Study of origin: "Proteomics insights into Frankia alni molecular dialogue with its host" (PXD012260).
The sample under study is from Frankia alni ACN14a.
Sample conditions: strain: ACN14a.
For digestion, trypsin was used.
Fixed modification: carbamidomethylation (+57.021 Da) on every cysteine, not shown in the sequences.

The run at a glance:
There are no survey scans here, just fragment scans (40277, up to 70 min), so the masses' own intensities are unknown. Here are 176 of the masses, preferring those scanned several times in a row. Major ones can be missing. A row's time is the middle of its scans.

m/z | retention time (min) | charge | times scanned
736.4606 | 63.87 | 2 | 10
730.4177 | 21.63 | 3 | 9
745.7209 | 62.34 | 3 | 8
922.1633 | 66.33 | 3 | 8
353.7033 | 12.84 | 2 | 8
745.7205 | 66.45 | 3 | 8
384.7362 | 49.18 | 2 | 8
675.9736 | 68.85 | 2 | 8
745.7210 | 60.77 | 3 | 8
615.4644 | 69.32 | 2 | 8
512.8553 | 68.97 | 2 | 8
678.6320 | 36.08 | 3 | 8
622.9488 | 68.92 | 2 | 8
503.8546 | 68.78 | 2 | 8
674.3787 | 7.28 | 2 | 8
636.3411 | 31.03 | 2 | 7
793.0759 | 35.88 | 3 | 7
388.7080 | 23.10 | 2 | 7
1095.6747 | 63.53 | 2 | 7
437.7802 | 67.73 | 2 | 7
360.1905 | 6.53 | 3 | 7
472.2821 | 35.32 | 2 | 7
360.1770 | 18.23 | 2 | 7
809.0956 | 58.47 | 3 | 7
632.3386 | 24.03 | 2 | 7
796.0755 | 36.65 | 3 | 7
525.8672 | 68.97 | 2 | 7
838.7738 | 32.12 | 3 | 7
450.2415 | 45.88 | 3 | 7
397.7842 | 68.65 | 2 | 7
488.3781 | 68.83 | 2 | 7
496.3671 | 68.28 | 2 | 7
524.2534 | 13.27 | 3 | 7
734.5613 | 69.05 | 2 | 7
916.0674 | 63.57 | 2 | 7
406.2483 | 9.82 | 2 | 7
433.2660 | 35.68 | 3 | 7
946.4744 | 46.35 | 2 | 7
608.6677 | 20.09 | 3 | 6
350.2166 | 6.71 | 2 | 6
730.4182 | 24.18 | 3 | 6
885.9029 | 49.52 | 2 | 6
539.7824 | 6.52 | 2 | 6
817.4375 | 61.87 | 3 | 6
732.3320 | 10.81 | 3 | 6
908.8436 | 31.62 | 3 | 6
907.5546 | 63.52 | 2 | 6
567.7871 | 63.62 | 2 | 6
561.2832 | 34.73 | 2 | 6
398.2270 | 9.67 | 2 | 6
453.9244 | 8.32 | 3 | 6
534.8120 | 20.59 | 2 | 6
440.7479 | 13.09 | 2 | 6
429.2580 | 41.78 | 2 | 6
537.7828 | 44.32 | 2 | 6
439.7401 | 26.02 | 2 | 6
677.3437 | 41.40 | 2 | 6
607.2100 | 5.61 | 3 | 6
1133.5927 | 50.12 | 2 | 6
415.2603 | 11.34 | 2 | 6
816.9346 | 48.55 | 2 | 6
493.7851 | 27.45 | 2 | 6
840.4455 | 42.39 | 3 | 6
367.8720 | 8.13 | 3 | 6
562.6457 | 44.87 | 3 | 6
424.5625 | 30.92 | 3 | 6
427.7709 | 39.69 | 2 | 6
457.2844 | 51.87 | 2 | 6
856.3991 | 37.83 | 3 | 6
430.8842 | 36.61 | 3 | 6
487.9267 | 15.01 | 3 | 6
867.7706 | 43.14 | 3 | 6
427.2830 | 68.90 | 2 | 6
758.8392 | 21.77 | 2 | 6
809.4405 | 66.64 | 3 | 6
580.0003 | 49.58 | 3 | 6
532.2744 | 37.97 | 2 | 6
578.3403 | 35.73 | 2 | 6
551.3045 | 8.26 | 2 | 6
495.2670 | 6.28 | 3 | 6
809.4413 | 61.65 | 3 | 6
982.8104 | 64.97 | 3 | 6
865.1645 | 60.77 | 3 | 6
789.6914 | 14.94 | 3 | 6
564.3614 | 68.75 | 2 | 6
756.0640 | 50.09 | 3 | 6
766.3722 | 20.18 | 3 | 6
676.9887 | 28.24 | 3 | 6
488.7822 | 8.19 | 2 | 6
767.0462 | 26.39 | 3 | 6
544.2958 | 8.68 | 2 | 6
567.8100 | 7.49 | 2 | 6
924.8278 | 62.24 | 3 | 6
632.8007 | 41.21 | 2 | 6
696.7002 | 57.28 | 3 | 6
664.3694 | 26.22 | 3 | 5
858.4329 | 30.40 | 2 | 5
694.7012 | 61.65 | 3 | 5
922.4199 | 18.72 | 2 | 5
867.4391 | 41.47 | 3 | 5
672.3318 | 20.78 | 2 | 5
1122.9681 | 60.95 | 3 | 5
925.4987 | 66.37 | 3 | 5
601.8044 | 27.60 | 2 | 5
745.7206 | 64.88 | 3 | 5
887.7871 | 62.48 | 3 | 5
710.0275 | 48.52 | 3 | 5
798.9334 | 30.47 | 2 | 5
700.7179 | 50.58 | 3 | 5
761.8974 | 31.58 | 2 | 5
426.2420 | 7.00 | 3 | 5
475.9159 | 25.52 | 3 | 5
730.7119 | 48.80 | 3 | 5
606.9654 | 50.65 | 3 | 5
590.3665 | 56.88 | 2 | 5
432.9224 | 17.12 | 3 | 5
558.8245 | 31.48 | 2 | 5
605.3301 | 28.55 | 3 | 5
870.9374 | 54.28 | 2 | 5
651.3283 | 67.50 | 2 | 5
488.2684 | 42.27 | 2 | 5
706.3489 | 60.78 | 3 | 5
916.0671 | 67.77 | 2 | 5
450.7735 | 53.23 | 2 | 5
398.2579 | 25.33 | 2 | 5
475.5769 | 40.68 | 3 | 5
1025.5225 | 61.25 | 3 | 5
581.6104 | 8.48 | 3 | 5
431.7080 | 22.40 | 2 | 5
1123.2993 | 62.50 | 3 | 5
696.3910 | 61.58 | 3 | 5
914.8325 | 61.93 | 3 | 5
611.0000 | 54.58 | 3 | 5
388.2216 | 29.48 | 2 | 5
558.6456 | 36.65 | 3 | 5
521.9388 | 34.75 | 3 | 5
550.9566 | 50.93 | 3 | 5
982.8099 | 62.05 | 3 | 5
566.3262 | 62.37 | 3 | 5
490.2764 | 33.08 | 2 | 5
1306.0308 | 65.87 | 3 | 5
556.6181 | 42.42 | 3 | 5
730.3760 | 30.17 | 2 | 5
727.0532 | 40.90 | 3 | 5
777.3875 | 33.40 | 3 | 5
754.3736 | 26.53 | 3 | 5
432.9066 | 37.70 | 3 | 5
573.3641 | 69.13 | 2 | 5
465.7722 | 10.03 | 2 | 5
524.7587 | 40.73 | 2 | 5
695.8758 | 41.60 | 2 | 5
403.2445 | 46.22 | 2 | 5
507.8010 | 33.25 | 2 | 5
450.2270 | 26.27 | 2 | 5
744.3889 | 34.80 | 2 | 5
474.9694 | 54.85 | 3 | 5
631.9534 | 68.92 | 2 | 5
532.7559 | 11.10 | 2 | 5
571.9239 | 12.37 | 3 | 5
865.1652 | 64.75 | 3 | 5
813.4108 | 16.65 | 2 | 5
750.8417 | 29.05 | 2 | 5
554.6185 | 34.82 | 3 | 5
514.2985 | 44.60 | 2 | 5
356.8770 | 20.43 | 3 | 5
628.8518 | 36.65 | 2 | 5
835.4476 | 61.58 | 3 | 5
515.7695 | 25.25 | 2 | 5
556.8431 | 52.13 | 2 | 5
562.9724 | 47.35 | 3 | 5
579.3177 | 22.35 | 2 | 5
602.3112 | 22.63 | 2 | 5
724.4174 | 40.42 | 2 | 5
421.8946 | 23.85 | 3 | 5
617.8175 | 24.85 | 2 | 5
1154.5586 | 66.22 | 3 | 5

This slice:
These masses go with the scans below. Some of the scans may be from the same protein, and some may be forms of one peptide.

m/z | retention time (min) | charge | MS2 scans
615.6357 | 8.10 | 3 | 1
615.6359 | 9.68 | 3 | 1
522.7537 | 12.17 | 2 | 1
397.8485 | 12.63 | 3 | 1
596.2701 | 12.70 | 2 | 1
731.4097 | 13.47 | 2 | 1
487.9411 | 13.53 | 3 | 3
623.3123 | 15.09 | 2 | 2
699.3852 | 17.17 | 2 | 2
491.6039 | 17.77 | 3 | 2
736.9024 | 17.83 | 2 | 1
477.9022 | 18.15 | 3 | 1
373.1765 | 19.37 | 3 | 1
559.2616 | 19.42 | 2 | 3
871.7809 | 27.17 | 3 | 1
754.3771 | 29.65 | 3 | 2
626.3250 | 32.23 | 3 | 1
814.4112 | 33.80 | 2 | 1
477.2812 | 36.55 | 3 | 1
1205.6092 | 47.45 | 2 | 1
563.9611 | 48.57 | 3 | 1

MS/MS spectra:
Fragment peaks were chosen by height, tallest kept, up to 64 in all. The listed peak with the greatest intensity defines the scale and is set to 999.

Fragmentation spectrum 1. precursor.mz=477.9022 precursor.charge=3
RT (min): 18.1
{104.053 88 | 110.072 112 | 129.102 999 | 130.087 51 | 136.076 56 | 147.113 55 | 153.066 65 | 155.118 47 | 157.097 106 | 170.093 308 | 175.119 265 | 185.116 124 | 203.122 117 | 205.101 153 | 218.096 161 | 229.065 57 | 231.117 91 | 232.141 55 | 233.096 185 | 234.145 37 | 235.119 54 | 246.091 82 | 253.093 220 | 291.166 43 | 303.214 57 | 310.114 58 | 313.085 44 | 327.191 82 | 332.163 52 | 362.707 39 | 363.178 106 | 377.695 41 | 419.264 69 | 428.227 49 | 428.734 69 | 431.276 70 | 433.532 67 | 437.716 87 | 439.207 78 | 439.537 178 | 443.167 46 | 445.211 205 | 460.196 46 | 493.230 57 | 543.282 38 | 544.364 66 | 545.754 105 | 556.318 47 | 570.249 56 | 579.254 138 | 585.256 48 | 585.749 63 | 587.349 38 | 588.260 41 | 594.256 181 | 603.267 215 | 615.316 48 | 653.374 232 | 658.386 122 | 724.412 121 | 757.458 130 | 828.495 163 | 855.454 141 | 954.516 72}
Peptide call: NMTMVMAPHKGSK 99%
From: Translation initiation factor IF-3 (infC, Q0RF98)
Peak assignments:
104.05: Imm-M
110.07: Imm-H
129.10: y1-H2O
130.09: y1-NH3
147.11: y1
218.10: a2
229.07: b2-NH3
234.15: y2
246.09: b2
291.17: y3
327.19: y6^2
332.16: int(TMV)
362.71: y7^2
419.26: y4
428.23: y8^2
543.28: y10^2
556.32: y5
653.37: y6
724.41: y7
855.45: y8
954.52: y9

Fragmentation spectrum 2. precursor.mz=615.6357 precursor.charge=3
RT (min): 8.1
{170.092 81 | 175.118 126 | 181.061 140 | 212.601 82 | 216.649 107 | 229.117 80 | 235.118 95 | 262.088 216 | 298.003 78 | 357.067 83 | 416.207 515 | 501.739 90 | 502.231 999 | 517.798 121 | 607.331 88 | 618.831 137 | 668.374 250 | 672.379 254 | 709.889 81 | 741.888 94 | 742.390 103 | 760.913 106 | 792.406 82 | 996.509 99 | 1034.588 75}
Peptide call: NM(ox)TM(ox)VMAPHKGSKPQR 90%
From: Translation initiation factor IF-3 (infC, Q0RF98)
Peak assignments:
175.12: y1
262.09: b2
517.80: y9^2
618.83: y11^2
668.37: y12^2
672.38: y6
709.89: y13-CH4SO^2
741.89: y13^2
742.39: y13^2 isotope
792.41: y14^2
1034.59: y9

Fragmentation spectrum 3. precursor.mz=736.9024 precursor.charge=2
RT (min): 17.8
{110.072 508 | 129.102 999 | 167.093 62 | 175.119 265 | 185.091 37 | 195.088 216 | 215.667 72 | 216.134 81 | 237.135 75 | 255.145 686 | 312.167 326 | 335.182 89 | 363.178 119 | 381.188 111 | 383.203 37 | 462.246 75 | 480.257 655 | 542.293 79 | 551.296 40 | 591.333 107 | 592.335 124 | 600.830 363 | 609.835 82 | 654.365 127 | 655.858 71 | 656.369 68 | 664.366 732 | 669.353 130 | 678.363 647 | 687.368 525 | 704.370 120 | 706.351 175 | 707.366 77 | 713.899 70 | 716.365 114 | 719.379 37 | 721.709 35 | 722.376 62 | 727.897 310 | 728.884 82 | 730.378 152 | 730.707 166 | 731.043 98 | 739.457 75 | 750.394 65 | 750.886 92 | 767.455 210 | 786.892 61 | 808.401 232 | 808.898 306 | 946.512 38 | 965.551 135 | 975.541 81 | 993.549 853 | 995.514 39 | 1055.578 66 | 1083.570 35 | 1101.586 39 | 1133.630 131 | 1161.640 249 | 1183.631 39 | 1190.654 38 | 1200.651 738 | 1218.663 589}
Peptide call: GSKPQRLPEPAGHV 99%
From: Translation initiation factor IF-3 (infC, Q0RF98)
Peak assignments:
110.07: Imm-H
167.09: int(GH-CO)
195.09: int(GH)
216.13: int(SK)
237.14: y2-H2O
255.15: y2
312.17: y3
363.18: int(PAGH)
383.20: y4
480.26: y5
600.83: y11^2
609.84: b12^2
654.37: b6
656.37: y12-NH3^2
669.35: b13-H2O^2
678.36: b13^2
706.35: y7
727.90: p-H2O^2
739.46: a7
767.46: b7
965.55: a9
975.54: y9
993.55: b9
1161.64: b11
1183.63: y11-NH3
1200.65: y11
1218.66: b12

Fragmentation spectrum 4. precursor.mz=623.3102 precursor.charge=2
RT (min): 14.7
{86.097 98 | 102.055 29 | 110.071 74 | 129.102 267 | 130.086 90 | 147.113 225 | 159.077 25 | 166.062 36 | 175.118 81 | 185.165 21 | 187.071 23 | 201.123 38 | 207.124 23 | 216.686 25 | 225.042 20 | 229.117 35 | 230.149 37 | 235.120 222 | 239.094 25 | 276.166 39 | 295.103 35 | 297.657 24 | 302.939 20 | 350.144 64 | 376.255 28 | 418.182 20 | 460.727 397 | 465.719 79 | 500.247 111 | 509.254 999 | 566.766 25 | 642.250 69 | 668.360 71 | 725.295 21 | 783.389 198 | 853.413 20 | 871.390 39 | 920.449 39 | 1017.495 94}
Peptide call: IDPHDYETKK 99%
From: Translation initiation factor IF-3 (infC, Q0RF98)
Peak assignments:
86.10: Imm-L/I
102.06: Imm-E
110.07: Imm-H
129.10: y1-H2O
130.09: y1-NH3
147.11: y1
201.12: a2
207.12: int(PH-CO)
229.12: b2
230.15: int(TK)
235.12: int(PH)
350.14: int(DPH)
376.26: y3
460.73: y7^2
500.25: y8-H2O^2
509.25: y8^2
566.77: y9^2
642.25: int(PHDYE)
668.36: y5
783.39: y6
920.45: y7
1017.50: y8

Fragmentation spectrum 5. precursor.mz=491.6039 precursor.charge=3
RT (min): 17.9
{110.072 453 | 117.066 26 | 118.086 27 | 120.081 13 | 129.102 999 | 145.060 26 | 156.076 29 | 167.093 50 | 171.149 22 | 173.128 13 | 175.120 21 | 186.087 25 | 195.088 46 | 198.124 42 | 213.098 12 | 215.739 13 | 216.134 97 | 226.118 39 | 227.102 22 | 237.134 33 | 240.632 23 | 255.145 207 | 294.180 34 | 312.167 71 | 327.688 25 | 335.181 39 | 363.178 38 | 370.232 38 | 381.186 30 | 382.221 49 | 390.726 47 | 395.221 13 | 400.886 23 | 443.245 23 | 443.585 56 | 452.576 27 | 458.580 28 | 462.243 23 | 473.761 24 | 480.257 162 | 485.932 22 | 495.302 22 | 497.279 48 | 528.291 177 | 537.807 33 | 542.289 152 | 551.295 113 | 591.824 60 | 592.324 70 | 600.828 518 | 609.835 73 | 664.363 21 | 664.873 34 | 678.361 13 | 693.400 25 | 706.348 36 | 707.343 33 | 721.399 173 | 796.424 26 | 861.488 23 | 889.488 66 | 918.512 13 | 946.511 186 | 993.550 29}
Same neutral mass as scan 3, at another charge and at about the same time. Recurring here: that scan's b9, b12^2, b13^2, y2, y3, y5, y7 and y11^2.
Peptide call: GSKPQRLPEPAGHV 99%
From: Translation initiation factor IF-3 (infC, Q0RF98)
Peak assignments:
110.07: Imm-H
117.07: a2
118.09: y1
145.06: b2
226.12: int(PAG)
237.13: y2-H2O
240.63: y5^2
255.15: y2
312.17: y3
327.69: b6^2
363.18: int(PAGH)
382.22: int(PQR)
400.89: y11^3
443.59: y12^3
480.26: y5
485.93: p-NH3^3
495.30: int(PQRL)
497.28: b9^2
591.82: y11-H2O^2
592.32: y11-H2O^2 isotope
600.83: y11^2
609.84: b12^2
664.87: y12^2
678.36: b13^2
706.35: y7
721.40: int(PQRLPE)
993.55: b9

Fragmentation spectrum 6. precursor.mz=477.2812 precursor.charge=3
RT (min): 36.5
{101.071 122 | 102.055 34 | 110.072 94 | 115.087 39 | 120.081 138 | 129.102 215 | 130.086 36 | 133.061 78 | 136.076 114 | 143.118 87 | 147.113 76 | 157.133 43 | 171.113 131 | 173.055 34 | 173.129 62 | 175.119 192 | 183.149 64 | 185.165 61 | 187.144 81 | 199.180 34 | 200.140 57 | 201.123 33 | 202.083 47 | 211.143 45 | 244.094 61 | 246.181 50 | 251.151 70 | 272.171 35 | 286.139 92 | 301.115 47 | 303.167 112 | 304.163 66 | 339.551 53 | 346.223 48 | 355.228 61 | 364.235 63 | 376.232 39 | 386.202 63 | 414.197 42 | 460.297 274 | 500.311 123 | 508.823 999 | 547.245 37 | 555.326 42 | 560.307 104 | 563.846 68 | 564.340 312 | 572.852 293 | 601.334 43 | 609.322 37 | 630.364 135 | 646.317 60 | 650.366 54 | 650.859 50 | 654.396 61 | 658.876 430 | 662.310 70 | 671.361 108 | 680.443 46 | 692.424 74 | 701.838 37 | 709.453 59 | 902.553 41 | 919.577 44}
Peptide call: LGDQPPLPARLPR 99%
From: Uncharacterized protein (FRAAL2692, Q0RMB3)
Peak assignments:
101.07: Imm-Q
143.12: a2
171.11: b2
173.06: int(GD)
175.12: y1
183.15: int(PL-CO)
211.14: int(PL)
244.09: int(DQ)
272.17: y2
286.14: b3
301.12: int(GDQ)
355.23: y6^2
386.20: a4
414.20: b4
460.30: y8^2
500.31: y9-NH3^2
508.82: y9^2
564.34: y10-NH3^2
572.85: y10^2
630.36: y11^2
650.37: y12-NH3^2
658.88: y12^2
692.42: y6-NH3
709.45: y6
902.55: y8-NH3
919.58: y8

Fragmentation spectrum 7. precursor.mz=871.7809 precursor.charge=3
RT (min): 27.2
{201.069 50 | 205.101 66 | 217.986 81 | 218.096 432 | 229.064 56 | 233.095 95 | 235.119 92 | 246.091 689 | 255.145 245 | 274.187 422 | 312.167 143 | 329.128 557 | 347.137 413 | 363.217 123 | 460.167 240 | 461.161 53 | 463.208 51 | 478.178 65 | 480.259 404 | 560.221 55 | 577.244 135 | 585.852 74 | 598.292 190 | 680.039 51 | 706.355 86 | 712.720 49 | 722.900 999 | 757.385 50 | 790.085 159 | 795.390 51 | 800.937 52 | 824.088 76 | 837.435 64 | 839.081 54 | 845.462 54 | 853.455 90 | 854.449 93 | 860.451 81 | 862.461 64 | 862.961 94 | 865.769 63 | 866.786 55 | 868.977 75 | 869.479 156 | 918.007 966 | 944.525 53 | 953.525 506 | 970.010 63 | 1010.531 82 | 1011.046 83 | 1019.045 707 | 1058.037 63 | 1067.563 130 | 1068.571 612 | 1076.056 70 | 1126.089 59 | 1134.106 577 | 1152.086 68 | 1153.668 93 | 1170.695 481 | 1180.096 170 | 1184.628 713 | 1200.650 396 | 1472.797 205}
Compared with scan 3, the neutral mass is about 1140.53 Da heavier. Shared peaks include that scan's y2, y3, y5, y7 and y11. Moved by the same mass, divided by the ion's charge: scan 3's b12^2 to 1180.10 (b22^2 here).
Peptide call: NMTMVMAPHKGSKPQRLPEPAGHV 99%
From: Translation initiation factor IF-3 (infC, Q0RF98)
Peak assignments:
205.10: int(MT-CO)
218.10: a2
229.06: b2-NH3
233.10: int(MT)
235.12: int(PH)
246.09: b2
255.15: y2
312.17: y3
329.13: b3-H2O
347.14: b3
363.22: int(PHK)
460.17: b4-H2O
463.21: int(MTMV)
478.18: b4
480.26: y5
560.22: b5-NH3
577.24: b5
706.36: y7
790.09: y22^3
865.77: p-H2O^3
869.48: y16^2
918.01: y17^2
944.53: y18-H2O^2
953.53: y18^2
1010.53: y19-NH3^2
1019.05: y19^2
1068.57: y20^2
1134.11: y21^2
1180.10: b22^2
1184.63: y22^2
1200.65: y11
1472.80: y14

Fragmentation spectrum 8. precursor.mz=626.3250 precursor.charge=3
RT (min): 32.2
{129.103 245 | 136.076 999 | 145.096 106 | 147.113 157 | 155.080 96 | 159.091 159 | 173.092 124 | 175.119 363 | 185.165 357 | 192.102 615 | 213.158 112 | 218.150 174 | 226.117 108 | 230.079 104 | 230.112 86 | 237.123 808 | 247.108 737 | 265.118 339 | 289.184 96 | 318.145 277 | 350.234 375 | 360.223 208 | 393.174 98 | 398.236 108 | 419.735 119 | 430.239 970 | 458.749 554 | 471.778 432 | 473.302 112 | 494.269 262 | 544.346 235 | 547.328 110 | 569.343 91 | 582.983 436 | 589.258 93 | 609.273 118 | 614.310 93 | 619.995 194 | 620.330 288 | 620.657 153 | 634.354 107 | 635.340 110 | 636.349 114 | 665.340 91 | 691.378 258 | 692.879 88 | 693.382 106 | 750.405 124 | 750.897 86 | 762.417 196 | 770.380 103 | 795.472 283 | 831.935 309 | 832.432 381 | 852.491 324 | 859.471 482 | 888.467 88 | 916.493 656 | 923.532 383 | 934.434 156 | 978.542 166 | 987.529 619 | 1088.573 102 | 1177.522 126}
Peptide call: no peptide assigned

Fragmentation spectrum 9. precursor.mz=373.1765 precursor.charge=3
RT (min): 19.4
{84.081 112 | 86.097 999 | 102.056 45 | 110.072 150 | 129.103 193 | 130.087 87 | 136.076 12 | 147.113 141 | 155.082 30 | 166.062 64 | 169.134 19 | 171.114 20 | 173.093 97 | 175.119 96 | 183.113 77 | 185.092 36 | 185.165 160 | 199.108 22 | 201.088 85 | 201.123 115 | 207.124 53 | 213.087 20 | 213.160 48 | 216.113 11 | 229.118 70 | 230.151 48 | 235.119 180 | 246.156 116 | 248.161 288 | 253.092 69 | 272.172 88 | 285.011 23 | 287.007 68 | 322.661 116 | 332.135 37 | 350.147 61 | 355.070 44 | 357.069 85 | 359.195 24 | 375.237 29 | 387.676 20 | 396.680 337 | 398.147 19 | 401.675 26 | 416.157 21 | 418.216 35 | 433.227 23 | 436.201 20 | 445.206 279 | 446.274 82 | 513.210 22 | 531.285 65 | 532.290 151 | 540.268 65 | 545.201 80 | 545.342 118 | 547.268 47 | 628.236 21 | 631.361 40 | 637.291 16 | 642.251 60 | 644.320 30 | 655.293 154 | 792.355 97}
Compared with scan 4, the neutral mass is about 128.10 Da lighter. Shared peaks include scan 4's b2 and y1. Shifted by that mass, divided by the ion's charge: scan 4's y3 to 248.16 (y2 here), y5 to 540.27 (y4 here), y6 to 655.29 (y5 here), y7 to 792.36 (y6 here), y7^2 to 396.68 (y6^2 here).
Peptide call: IDPHDYETK 99%
From: Translation initiation factor IF-3 (infC, Q0RF98)
Peak assignments:
84.08: Imm-K-NH3
86.10: Imm-L/I
102.06: Imm-E
110.07: Imm-H
129.10: y1-H2O
130.09: y1-NH3
136.08: Imm-Y
147.11: y1
185.09: int(DP-CO)
201.12: a2
207.12: int(PH-CO)
213.09: int(DP)
229.12: b2
230.15: y2-H2O
235.12: int(PH)
248.16: y2
253.09: int(HD)
350.15: int(DPH)
359.20: y3-H2O
387.68: y6-H2O^2
396.68: y6^2
416.16: int(HDY)
436.20: y7-H2O^2
445.21: y7^2
513.21: int(PHDY)
540.27: y4
545.20: int(HDYE)
642.25: int(PHDYE)
655.29: y5
792.36: y6

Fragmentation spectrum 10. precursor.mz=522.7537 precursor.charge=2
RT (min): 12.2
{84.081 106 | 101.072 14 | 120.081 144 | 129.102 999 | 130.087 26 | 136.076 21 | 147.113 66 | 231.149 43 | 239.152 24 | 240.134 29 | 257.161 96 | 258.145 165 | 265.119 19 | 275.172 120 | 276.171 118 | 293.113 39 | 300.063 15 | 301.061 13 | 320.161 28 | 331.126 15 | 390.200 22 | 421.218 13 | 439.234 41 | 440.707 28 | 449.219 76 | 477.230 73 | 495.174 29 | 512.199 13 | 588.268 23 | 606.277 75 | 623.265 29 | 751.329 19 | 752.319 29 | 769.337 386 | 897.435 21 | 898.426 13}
Peptide call: FKYESDQK 99%
From: Translation initiation factor IF-3 (infC, Q0RF98)
Peak assignments:
84.08: Imm-K-NH3
101.07: Imm-Q
120.08: Imm-F
129.10: y1-H2O
130.09: y1-NH3
136.08: Imm-Y
147.11: y1
257.16: y2-H2O
258.15: y2-NH3
265.12: int(YE-CO)
275.17: y2
276.17: b2
293.11: int(YE)
331.13: int(SDQ)
390.20: y3
439.23: b3
440.71: y7-NH3^2
449.22: y7^2
477.23: y4
495.17: int(YESD)
588.27: y5-H2O
606.28: y5
751.33: y6-H2O
752.32: b6-H2O
769.34: y6
897.44: y7

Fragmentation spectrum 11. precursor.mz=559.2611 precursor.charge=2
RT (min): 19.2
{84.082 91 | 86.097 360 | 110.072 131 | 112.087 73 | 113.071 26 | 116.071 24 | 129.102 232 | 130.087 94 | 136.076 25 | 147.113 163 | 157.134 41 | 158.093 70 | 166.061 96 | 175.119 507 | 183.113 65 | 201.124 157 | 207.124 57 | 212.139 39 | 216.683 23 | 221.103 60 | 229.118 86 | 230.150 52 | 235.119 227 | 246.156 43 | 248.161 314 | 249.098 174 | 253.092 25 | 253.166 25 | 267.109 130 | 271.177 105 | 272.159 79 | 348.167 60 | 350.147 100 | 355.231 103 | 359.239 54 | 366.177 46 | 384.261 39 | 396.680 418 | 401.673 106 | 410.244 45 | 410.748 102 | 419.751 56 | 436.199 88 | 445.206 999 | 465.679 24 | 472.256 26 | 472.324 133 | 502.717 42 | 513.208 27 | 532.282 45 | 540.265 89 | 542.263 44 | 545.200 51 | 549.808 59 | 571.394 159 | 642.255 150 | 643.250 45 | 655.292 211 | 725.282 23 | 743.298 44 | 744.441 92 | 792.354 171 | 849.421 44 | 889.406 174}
Same neutral mass as scan 9, at another charge and at about the same time. Recurring here: scan 9's b2, y1, y2, y4, y5, y6, y6^2 and y7^2.
Peptide call: IDPHDYETK 99%
From: Translation initiation factor IF-3 (infC, Q0RF98)
Peak assignments:
84.08: Imm-K-NH3
86.10: Imm-L/I
110.07: Imm-H
129.10: y1-H2O
130.09: y1-NH3
136.08: Imm-Y
147.11: y1
201.12: a2
207.12: int(PH-CO)
229.12: b2
230.15: y2-H2O
235.12: int(PH)
248.16: y2
253.09: int(HD)
350.15: int(DPH)
396.68: y6^2
436.20: y7-H2O^2
445.21: y7^2
502.72: y8^2
513.21: int(PHDY)
540.27: y4
545.20: int(HDYE)
642.26: int(PHDYE)
655.29: y5
743.30: int(PHDYET)
792.35: y6
889.41: y7

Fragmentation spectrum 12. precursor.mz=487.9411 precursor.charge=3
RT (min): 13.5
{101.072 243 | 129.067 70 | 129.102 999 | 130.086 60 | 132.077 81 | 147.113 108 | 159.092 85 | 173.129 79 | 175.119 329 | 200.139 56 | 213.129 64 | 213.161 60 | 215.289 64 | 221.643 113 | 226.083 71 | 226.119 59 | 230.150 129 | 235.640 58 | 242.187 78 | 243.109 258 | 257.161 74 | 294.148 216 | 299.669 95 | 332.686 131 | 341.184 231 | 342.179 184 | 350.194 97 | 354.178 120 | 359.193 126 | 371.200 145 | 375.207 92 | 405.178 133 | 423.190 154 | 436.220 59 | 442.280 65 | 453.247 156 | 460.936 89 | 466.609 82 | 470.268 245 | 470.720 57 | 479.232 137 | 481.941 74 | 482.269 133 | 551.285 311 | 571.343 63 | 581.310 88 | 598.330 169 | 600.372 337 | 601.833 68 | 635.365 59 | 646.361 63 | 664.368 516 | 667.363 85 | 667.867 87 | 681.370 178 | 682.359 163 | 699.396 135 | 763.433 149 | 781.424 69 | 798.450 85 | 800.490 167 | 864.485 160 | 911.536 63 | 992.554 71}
Peptide call: KNQVQTVIKEM(ox)K 99%
From: Translation initiation factor IF-3 (infC, Q0RF98)
Peak assignments:
101.07: Imm-Q
129.10: y1-H2O
130.09: y1-NH3
147.11: y1
213.16: int(VI)
226.12: b2-NH3
230.15: y2-CH4SO
235.64: b4^2
242.19: int(IK)
243.11: int(NQ)
294.15: y2
299.67: b5^2
332.69: y5^2
341.18: b6-H2O^2
342.18: int(NQV)
350.19: b6^2
354.18: b3-NH3
359.19: y3-CH4SO
371.20: b3
405.18: y3-H2O
423.19: y3
442.28: a4
453.25: b4-NH3
466.61: p-CH4SO^3
470.27: b4
481.94: p-H2O^3
482.27: p-NH3^3
551.29: y4
581.31: b5-NH3
598.33: b5
600.37: y5-CH4SO
601.83: y10-NH3^2
635.37: y11-CH4SO^2
646.36: y5-H2O
664.37: y5
667.36: y11^2
667.87: y11^2 isotope
681.37: b6-H2O
682.36: b6-NH3
763.43: y6
781.42: b7-NH3
798.45: b7
800.49: y7-CH4SO
864.49: y7
911.54: b8
992.55: y8

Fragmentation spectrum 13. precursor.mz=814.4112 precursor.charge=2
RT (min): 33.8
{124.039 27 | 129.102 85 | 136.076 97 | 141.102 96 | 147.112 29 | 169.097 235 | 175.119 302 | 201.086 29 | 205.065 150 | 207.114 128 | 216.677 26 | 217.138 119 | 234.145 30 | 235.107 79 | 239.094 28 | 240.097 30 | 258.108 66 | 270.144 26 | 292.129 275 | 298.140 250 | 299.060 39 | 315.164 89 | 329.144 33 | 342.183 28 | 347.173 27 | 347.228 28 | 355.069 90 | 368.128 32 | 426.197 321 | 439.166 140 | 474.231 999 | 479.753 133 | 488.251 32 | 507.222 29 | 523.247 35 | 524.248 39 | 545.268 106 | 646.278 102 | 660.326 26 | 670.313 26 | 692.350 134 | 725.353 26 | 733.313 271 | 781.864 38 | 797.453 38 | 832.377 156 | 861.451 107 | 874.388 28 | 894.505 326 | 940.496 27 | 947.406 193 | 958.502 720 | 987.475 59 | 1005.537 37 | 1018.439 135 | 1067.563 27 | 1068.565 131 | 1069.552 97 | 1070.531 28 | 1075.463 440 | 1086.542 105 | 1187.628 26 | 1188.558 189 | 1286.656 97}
Peptide call: MLPAEQPPAM(ox)AQLSK 99%
From: Uncharacterized protein (FRAAL2692, Q0RMB3)
Peak assignments:
129.10: y1-H2O
147.11: y1
217.14: a2
234.15: y2
298.14: int(PAE)
329.14: int(AEQ)
342.18: b3
347.23: y3
426.20: int(PAEQ)
479.75: y9^2
523.25: int(PAEQP)
524.25: b5-H2O
670.31: b6
692.35: y13^2
797.45: y8-CH4SO
861.45: y8
894.51: y9-CH4SO
940.50: y9-H2O
958.50: y9
1286.66: y12
Looks chimeric with: AYGM(ox)LGADVSGDPSDR [z=2] - y1 175.12, b2 235.11, b3 292.13, b4 439.17, y4 474.23, y6 646.28, y7 733.31, y8 832.38, y9 947.41, y10 1018.44, y11 1075.46

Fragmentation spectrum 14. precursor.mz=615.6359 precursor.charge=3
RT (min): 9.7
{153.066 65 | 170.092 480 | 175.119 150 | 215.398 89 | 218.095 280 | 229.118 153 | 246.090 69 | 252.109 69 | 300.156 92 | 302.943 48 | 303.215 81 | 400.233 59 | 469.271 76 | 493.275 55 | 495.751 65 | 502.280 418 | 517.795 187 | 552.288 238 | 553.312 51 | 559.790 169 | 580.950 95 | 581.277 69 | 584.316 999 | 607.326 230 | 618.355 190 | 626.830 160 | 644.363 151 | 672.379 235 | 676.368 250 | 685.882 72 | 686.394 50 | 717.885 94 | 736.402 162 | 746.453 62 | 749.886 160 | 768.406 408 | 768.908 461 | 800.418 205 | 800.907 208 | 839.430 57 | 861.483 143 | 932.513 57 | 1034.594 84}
Same precursor as scan 2, but 2 min later. A modification may sit on another residue here, which would move the fragments between the two sites. The peaks in common include scan 2's y1, y6, y9 and y9^2.
Peptide call: NMTM(ox)VM(ox)APHKGSKPQR 99%
From: Translation initiation factor IF-3 (infC, Q0RF98)
Peak assignments:
175.12: y1
218.10: a2
246.09: b2
400.23: y3
469.27: y8^2
517.80: y9^2
553.31: y10^2
626.83: y11^2
672.38: y6
676.37: y12^2
717.89: y13-CH4SO^2
749.89: y13^2
768.41: y14-CH4SO^2
768.91: y14-CH4SO^2 isotope
800.42: y14^2
1034.59: y9
Looks chimeric with: LDAADKTVDRK [z=2] - b2 229.12, b3 300.16, y2 303.22, y5 618.36, y6 746.45, y7 861.48, y8 932.51

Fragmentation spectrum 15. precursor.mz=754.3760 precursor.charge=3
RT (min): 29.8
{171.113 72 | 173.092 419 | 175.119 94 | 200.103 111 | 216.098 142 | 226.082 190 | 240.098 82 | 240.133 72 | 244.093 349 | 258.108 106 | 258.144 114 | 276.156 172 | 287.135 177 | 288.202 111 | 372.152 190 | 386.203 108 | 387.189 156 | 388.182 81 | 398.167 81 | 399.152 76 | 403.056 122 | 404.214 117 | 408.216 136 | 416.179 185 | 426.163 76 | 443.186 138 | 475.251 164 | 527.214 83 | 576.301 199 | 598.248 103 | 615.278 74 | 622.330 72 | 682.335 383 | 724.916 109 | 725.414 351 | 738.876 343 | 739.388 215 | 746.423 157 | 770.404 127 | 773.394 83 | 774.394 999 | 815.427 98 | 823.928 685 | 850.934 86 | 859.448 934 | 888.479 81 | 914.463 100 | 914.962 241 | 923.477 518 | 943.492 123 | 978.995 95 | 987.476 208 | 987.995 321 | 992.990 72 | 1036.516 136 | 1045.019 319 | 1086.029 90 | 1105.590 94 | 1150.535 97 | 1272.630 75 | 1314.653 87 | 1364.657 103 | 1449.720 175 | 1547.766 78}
Peptide call: TANEQAVALGRYPDAQTAQEK 99%
From: Uncharacterized protein (FRAAL2692, Q0RMB3)
Peak assignments:
171.11: int(AV)
173.09: b2
200.10: int(QA)
216.10: int(NE-CO)
226.08: int(NE-H2O)
240.10: int(EQ-H2O)
244.09: int(NE)
258.11: int(EQ)
258.14: y2-H2O
276.16: y2
287.14: b3
372.15: int(NEQ)
386.20: y3-H2O
387.19: y3-NH3
388.18: a4
398.17: b4-H2O
399.15: b4-NH3
404.21: y3
416.18: b4
443.19: int(ANEQ)
475.25: y4
527.21: b5-NH3
576.30: y5
598.25: b6-NH3
615.28: b6
682.34: y12^2
738.88: y13^2
774.39: y14^2
823.93: y15^2
850.93: y16-NH3^2
859.45: y16^2
914.46: y17-H2O^2
914.96: y17-NH3^2
923.48: y17^2
979.00: y18-H2O^2
987.48: y9
988.00: y18^2
1036.52: y19-NH3^2
1045.02: y19^2
1150.54: y10

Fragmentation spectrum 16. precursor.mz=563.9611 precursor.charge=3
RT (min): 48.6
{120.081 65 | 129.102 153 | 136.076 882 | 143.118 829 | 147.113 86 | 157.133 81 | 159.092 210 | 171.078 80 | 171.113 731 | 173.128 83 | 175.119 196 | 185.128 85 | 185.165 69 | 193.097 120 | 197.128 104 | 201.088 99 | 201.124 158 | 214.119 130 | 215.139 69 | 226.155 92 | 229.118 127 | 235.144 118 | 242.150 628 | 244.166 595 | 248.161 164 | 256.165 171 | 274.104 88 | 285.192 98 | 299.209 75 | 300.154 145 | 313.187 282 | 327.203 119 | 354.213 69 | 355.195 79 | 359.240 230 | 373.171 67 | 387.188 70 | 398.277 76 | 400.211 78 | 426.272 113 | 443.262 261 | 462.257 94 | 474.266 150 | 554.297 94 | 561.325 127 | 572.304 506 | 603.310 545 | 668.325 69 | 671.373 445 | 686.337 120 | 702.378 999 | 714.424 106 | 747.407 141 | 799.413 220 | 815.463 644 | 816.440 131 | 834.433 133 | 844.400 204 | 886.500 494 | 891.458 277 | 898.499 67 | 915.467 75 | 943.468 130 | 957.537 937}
Peptide call: LSADVAELGYVEAQPK 99%
From: Translation initiation factor IF-3 (infC, Q0RF98)
Peak assignments:
129.10: y1-H2O
136.08: Imm-Y
147.11: y1
173.13: a2
201.12: b2
226.16: y2-H2O
244.17: y2
274.10: int(SAD)
300.15: int(VAE)
354.21: y3-H2O
355.20: y3-NH3
373.17: int(SADV)
387.19: b4
443.26: y4
554.30: y5-H2O
572.30: y5
668.33: b7-H2O
671.37: y6
686.34: b7
799.41: b8
834.43: y7
891.46: y8

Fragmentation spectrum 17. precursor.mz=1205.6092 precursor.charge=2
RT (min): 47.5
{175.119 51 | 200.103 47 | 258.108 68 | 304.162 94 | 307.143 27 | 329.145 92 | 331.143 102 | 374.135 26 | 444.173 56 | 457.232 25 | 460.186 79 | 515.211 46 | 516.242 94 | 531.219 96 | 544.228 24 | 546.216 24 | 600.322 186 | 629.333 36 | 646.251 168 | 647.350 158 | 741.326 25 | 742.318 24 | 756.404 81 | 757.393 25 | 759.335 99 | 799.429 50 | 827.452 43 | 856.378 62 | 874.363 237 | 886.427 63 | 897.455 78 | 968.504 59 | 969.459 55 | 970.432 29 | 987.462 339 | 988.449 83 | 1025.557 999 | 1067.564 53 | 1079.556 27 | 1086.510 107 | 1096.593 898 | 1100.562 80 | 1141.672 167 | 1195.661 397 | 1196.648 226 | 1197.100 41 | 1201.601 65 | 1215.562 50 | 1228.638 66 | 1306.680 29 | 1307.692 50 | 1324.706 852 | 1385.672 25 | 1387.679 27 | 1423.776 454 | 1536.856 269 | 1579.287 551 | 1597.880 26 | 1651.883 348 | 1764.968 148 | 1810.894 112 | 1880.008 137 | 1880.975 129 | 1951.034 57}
Peptide call: MAQEADLDLVEVAPTARPPVCK 99%
From: Translation initiation factor IF-3 (infC, Q0RF98)
Peak assignments:
200.10: int(AQ)
258.11: int(QE)
307.14: y2
329.15: int(AQE)
331.14: b3
444.17: int(QEAD)
457.23: int(DLDL)
460.19: b4
531.22: b5
600.32: y5
646.25: b6
741.33: b7-H2O
759.34: b7
827.45: y7
874.36: b8
1025.56: y9
1086.51: b10
1096.59: y10
1195.66: y11
1197.10: p-NH3^2
1215.56: b11
1307.69: y12-NH3
1324.71: y12
1385.67: b13
1423.78: y13
1536.86: y14
1651.88: y15
1764.97: y16
1810.89: b17
1880.01: y17
1951.03: y18

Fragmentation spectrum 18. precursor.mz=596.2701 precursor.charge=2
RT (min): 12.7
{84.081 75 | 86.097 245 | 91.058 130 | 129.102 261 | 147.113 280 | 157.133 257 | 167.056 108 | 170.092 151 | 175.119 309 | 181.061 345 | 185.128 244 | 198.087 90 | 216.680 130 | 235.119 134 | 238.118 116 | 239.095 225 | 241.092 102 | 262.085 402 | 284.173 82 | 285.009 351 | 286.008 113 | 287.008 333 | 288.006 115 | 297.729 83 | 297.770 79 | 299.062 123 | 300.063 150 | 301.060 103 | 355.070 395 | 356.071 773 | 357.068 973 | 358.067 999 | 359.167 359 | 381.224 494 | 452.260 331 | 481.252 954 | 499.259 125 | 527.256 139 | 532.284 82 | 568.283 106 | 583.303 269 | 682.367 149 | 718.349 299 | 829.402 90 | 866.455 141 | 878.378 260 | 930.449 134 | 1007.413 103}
Peptide call: NM(ox)TM(ox)VMAPHK 99%
From: Translation initiation factor IF-3 (infC, Q0RF98)
Peak assignments:
84.08: Imm-K-NH3
129.10: y1-H2O
147.11: y1
198.09: b2-CH4SO
262.09: b2
284.17: y2
381.22: y3
452.26: y4
583.30: y5
682.37: y6
829.40: y7
866.46: y8-CH4SO
930.45: y8

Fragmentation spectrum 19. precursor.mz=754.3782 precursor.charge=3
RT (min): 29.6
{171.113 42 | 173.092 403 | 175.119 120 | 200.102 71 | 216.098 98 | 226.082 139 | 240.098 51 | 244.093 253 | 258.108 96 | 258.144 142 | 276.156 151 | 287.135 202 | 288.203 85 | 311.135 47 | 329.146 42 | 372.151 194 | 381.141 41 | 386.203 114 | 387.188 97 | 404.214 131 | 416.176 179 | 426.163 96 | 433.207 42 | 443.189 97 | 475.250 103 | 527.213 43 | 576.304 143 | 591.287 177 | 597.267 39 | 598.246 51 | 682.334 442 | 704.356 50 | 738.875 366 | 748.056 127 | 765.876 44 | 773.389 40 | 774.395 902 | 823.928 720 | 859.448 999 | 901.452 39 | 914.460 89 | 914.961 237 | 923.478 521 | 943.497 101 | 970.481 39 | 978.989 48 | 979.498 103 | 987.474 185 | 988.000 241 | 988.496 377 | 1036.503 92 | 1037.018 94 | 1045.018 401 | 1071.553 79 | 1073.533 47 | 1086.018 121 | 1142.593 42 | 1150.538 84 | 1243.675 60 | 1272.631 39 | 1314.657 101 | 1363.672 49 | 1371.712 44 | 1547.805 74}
Same precursor as scan 15 and at about the same time. Recurring here: that scan's y12^2, y13^2, y14^2, y15^2, y16^2, y17^2, y18^2 and y19^2.
Peptide call: TANEQAVALGRYPDAQTAQEK 99%
From: Uncharacterized protein (FRAAL2692, Q0RMB3)
Peak assignments:
171.11: int(AV)
173.09: b2
200.10: int(QA)
216.10: int(NE-CO)
226.08: int(NE-H2O)
240.10: int(EQ-H2O)
244.09: int(NE)
258.11: int(EQ)
258.14: y2-H2O
276.16: y2
287.14: b3
311.14: int(EQA-H2O)
329.15: int(EQA)
372.15: int(NEQ)
386.20: y3-H2O
387.19: y3-NH3
404.21: y3
416.18: b4
443.19: int(ANEQ)
475.25: y4
527.21: b5-NH3
576.30: y5
597.27: b6-H2O
598.25: b6-NH3
682.33: y12^2
704.36: y6
738.88: y13^2
765.88: y14-NH3^2
774.40: y14^2
823.93: y15^2
859.45: y16^2
914.96: y17-NH3^2
923.48: y17^2
978.99: y18-H2O^2
979.50: y18-H2O^2 isotope
987.47: y9
988.00: y18^2
988.50: y18^2 isotope
1036.50: y19-NH3^2
1045.02: y19^2
1150.54: y10
1363.67: y12
1371.71: b13

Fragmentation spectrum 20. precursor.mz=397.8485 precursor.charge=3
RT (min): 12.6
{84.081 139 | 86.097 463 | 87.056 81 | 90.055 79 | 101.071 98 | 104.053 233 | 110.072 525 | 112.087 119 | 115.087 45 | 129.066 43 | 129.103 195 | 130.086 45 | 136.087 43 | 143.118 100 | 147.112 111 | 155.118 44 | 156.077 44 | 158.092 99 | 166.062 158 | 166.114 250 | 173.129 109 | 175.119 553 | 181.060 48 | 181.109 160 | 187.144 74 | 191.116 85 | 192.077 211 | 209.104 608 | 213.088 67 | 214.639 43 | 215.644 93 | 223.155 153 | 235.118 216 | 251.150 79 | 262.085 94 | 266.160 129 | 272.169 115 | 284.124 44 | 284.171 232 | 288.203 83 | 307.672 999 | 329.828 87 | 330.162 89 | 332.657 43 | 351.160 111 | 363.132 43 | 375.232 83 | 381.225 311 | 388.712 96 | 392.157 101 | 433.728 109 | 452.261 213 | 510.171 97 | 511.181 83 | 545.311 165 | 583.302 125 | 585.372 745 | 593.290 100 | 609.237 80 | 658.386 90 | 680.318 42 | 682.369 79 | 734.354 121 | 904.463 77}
The same neutral mass as scan 18, in a different charge state and at about the same time. Shared peaks include that scan's b2, y1, y2, y3, y4, y5 and y6.
Peptide call: NM(ox)TM(ox)VMAPHK 99%
From: Translation initiation factor IF-3 (infC, Q0RF98)
Peak assignments:
84.08: Imm-K-NH3
87.06: a1
104.05: Imm-M
110.07: Imm-H
129.10: y1-H2O
130.09: y1-NH3
147.11: y1
191.12: y3^2
262.09: b2
266.16: y2-H2O
284.17: y2
363.13: b3
381.23: y3
452.26: y4
510.17: b4
583.30: y5
609.24: b5
682.37: y6

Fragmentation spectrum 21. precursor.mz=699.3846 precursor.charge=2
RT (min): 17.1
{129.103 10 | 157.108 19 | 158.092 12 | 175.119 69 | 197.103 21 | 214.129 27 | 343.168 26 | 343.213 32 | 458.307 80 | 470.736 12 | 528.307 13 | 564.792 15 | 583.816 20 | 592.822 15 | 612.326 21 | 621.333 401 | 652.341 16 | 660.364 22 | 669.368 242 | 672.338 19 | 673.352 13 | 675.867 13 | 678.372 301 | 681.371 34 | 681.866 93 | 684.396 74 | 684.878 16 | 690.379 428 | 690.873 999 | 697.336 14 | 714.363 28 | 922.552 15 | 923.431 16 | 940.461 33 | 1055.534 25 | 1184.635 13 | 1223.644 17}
Peptide call: GREQSRPELGIR 90%
From: Translation initiation factor IF-3 (infC, Q0RF98)
Peak assignments:
157.11: y1-H2O
158.09: y1-NH3
175.12: y1
197.10: b2-NH3
214.13: b2
343.17: b3
458.31: y4
470.74: b8^2
528.31: y9^2
583.82: y10-H2O^2
592.82: y10^2
612.33: b11^2
684.40: y6
690.38: p-H2O^2
690.87: p-NH3^2
697.34: b6-NH3
714.36: b6
923.43: b8-NH3
940.46: b8
1184.64: y10
1223.64: b11

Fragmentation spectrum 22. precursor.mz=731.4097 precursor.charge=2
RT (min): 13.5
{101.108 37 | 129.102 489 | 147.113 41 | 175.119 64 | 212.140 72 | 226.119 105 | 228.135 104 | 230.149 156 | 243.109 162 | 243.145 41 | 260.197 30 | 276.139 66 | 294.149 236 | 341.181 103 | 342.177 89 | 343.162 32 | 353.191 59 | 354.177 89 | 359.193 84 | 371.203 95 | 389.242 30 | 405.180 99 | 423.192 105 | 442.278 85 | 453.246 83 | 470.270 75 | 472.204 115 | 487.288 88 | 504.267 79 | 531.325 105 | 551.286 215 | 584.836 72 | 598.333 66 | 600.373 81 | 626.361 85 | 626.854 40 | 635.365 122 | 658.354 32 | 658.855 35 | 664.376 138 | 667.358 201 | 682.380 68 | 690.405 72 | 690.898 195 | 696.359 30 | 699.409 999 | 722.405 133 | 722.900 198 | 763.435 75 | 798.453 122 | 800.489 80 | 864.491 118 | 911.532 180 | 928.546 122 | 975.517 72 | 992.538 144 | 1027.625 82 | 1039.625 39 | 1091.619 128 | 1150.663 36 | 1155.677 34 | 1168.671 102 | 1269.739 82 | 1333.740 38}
The same neutral mass as scan 12, at another charge and at about the same time. Shared peaks include that scan's y2, y3, y4, y5, y6, y7, y8 and y11^2.
Peptide call: KNQVQTVIKEM(ox)K 99%
From: Translation initiation factor IF-3 (infC, Q0RF98)
Peak assignments:
101.11: a1
129.10: y1-H2O
147.11: y1
226.12: b2-NH3
228.14: int(QV)
230.15: y2-CH4SO
243.11: int(NQ)
243.15: b2
276.14: y2-H2O
294.15: y2
342.18: int(NQV)
353.19: b3-H2O
354.18: b3-NH3
359.19: y3-CH4SO
371.20: b3
405.18: y3-H2O
423.19: y3
442.28: a4
453.25: b4-NH3
470.27: b4
487.29: y4-CH4SO
551.29: y4
584.84: b10^2
598.33: b5
600.37: y5-CH4SO
635.37: y11-CH4SO^2
658.35: b11^2
658.86: y11-NH3^2
664.38: y5
667.36: y11^2
699.41: p-CH4SO^2
722.41: p-H2O^2
722.90: p-NH3^2
763.44: y6
798.45: b7
800.49: y7-CH4SO
864.49: y7
911.53: b8
928.55: y8-CH4SO
975.52: y8-NH3
992.54: y8
1039.63: b9
1091.62: y9
1150.66: b10-H2O
1155.68: y10-CH4SO
1168.67: b10
1333.74: y11

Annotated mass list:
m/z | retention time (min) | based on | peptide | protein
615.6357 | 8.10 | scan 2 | NM(ox)TM(ox)VMAPHKGSKPQR | infC
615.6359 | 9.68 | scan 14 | NMTM(ox)VM(ox)APHKGSKPQR | infC
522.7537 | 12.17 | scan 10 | FKYESDQK | infC
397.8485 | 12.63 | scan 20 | NM(ox)TM(ox)VMAPHK | infC
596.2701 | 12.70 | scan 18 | NM(ox)TM(ox)VMAPHK | infC
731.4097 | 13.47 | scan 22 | KNQVQTVIKEM(ox)K | infC
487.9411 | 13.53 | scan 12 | KNQVQTVIKEM(ox)K | infC
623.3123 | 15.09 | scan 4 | IDPHDYETKK | infC
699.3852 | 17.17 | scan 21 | GREQSRPELGIR | infC
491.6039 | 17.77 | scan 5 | GSKPQRLPEPAGHV | infC
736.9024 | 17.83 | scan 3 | GSKPQRLPEPAGHV | infC
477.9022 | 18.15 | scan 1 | NMTMVMAPHKGSK | infC
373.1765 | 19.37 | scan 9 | IDPHDYETK | infC
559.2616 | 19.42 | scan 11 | IDPHDYETK | infC
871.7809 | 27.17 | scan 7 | NMTMVMAPHKGSKPQRLPEPAGHV | infC
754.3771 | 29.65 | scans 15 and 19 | TANEQAVALGRYPDAQTAQEK | Uncharacterized protein (Q0RMB3)
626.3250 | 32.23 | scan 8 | unlabelled | -
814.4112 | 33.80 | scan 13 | MLPAEQPPAM(ox)AQLSK | Uncharacterized protein (Q0RMB3)
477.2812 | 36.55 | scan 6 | LGDQPPLPARLPR | Uncharacterized protein (Q0RMB3)
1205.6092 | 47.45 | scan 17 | MAQEADLDLVEVAPTARPPVCK | infC
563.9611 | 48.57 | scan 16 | LSADVAELGYVEAQPK | infC

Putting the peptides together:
- Scans 1, 2, 3, 4, 5, 7, 9, 10, 11, 12, 14, 16, 17, 18, 20, 21 and 22: 12 peptides of Translation initiation factor IF-3 (infC, Q0RF98). These scans cover residues 1-22, 29-36, 42-53, 58-67, 88-99, 104-119 and 124-147 of its 147 residues.
- Scans 6, 13, 15 and 19: 3 peptides of Uncharacterized protein (FRAAL2692, Q0RMB3). These scans cover residues 12-32, 66-78 and 227-241 of its 321 residues.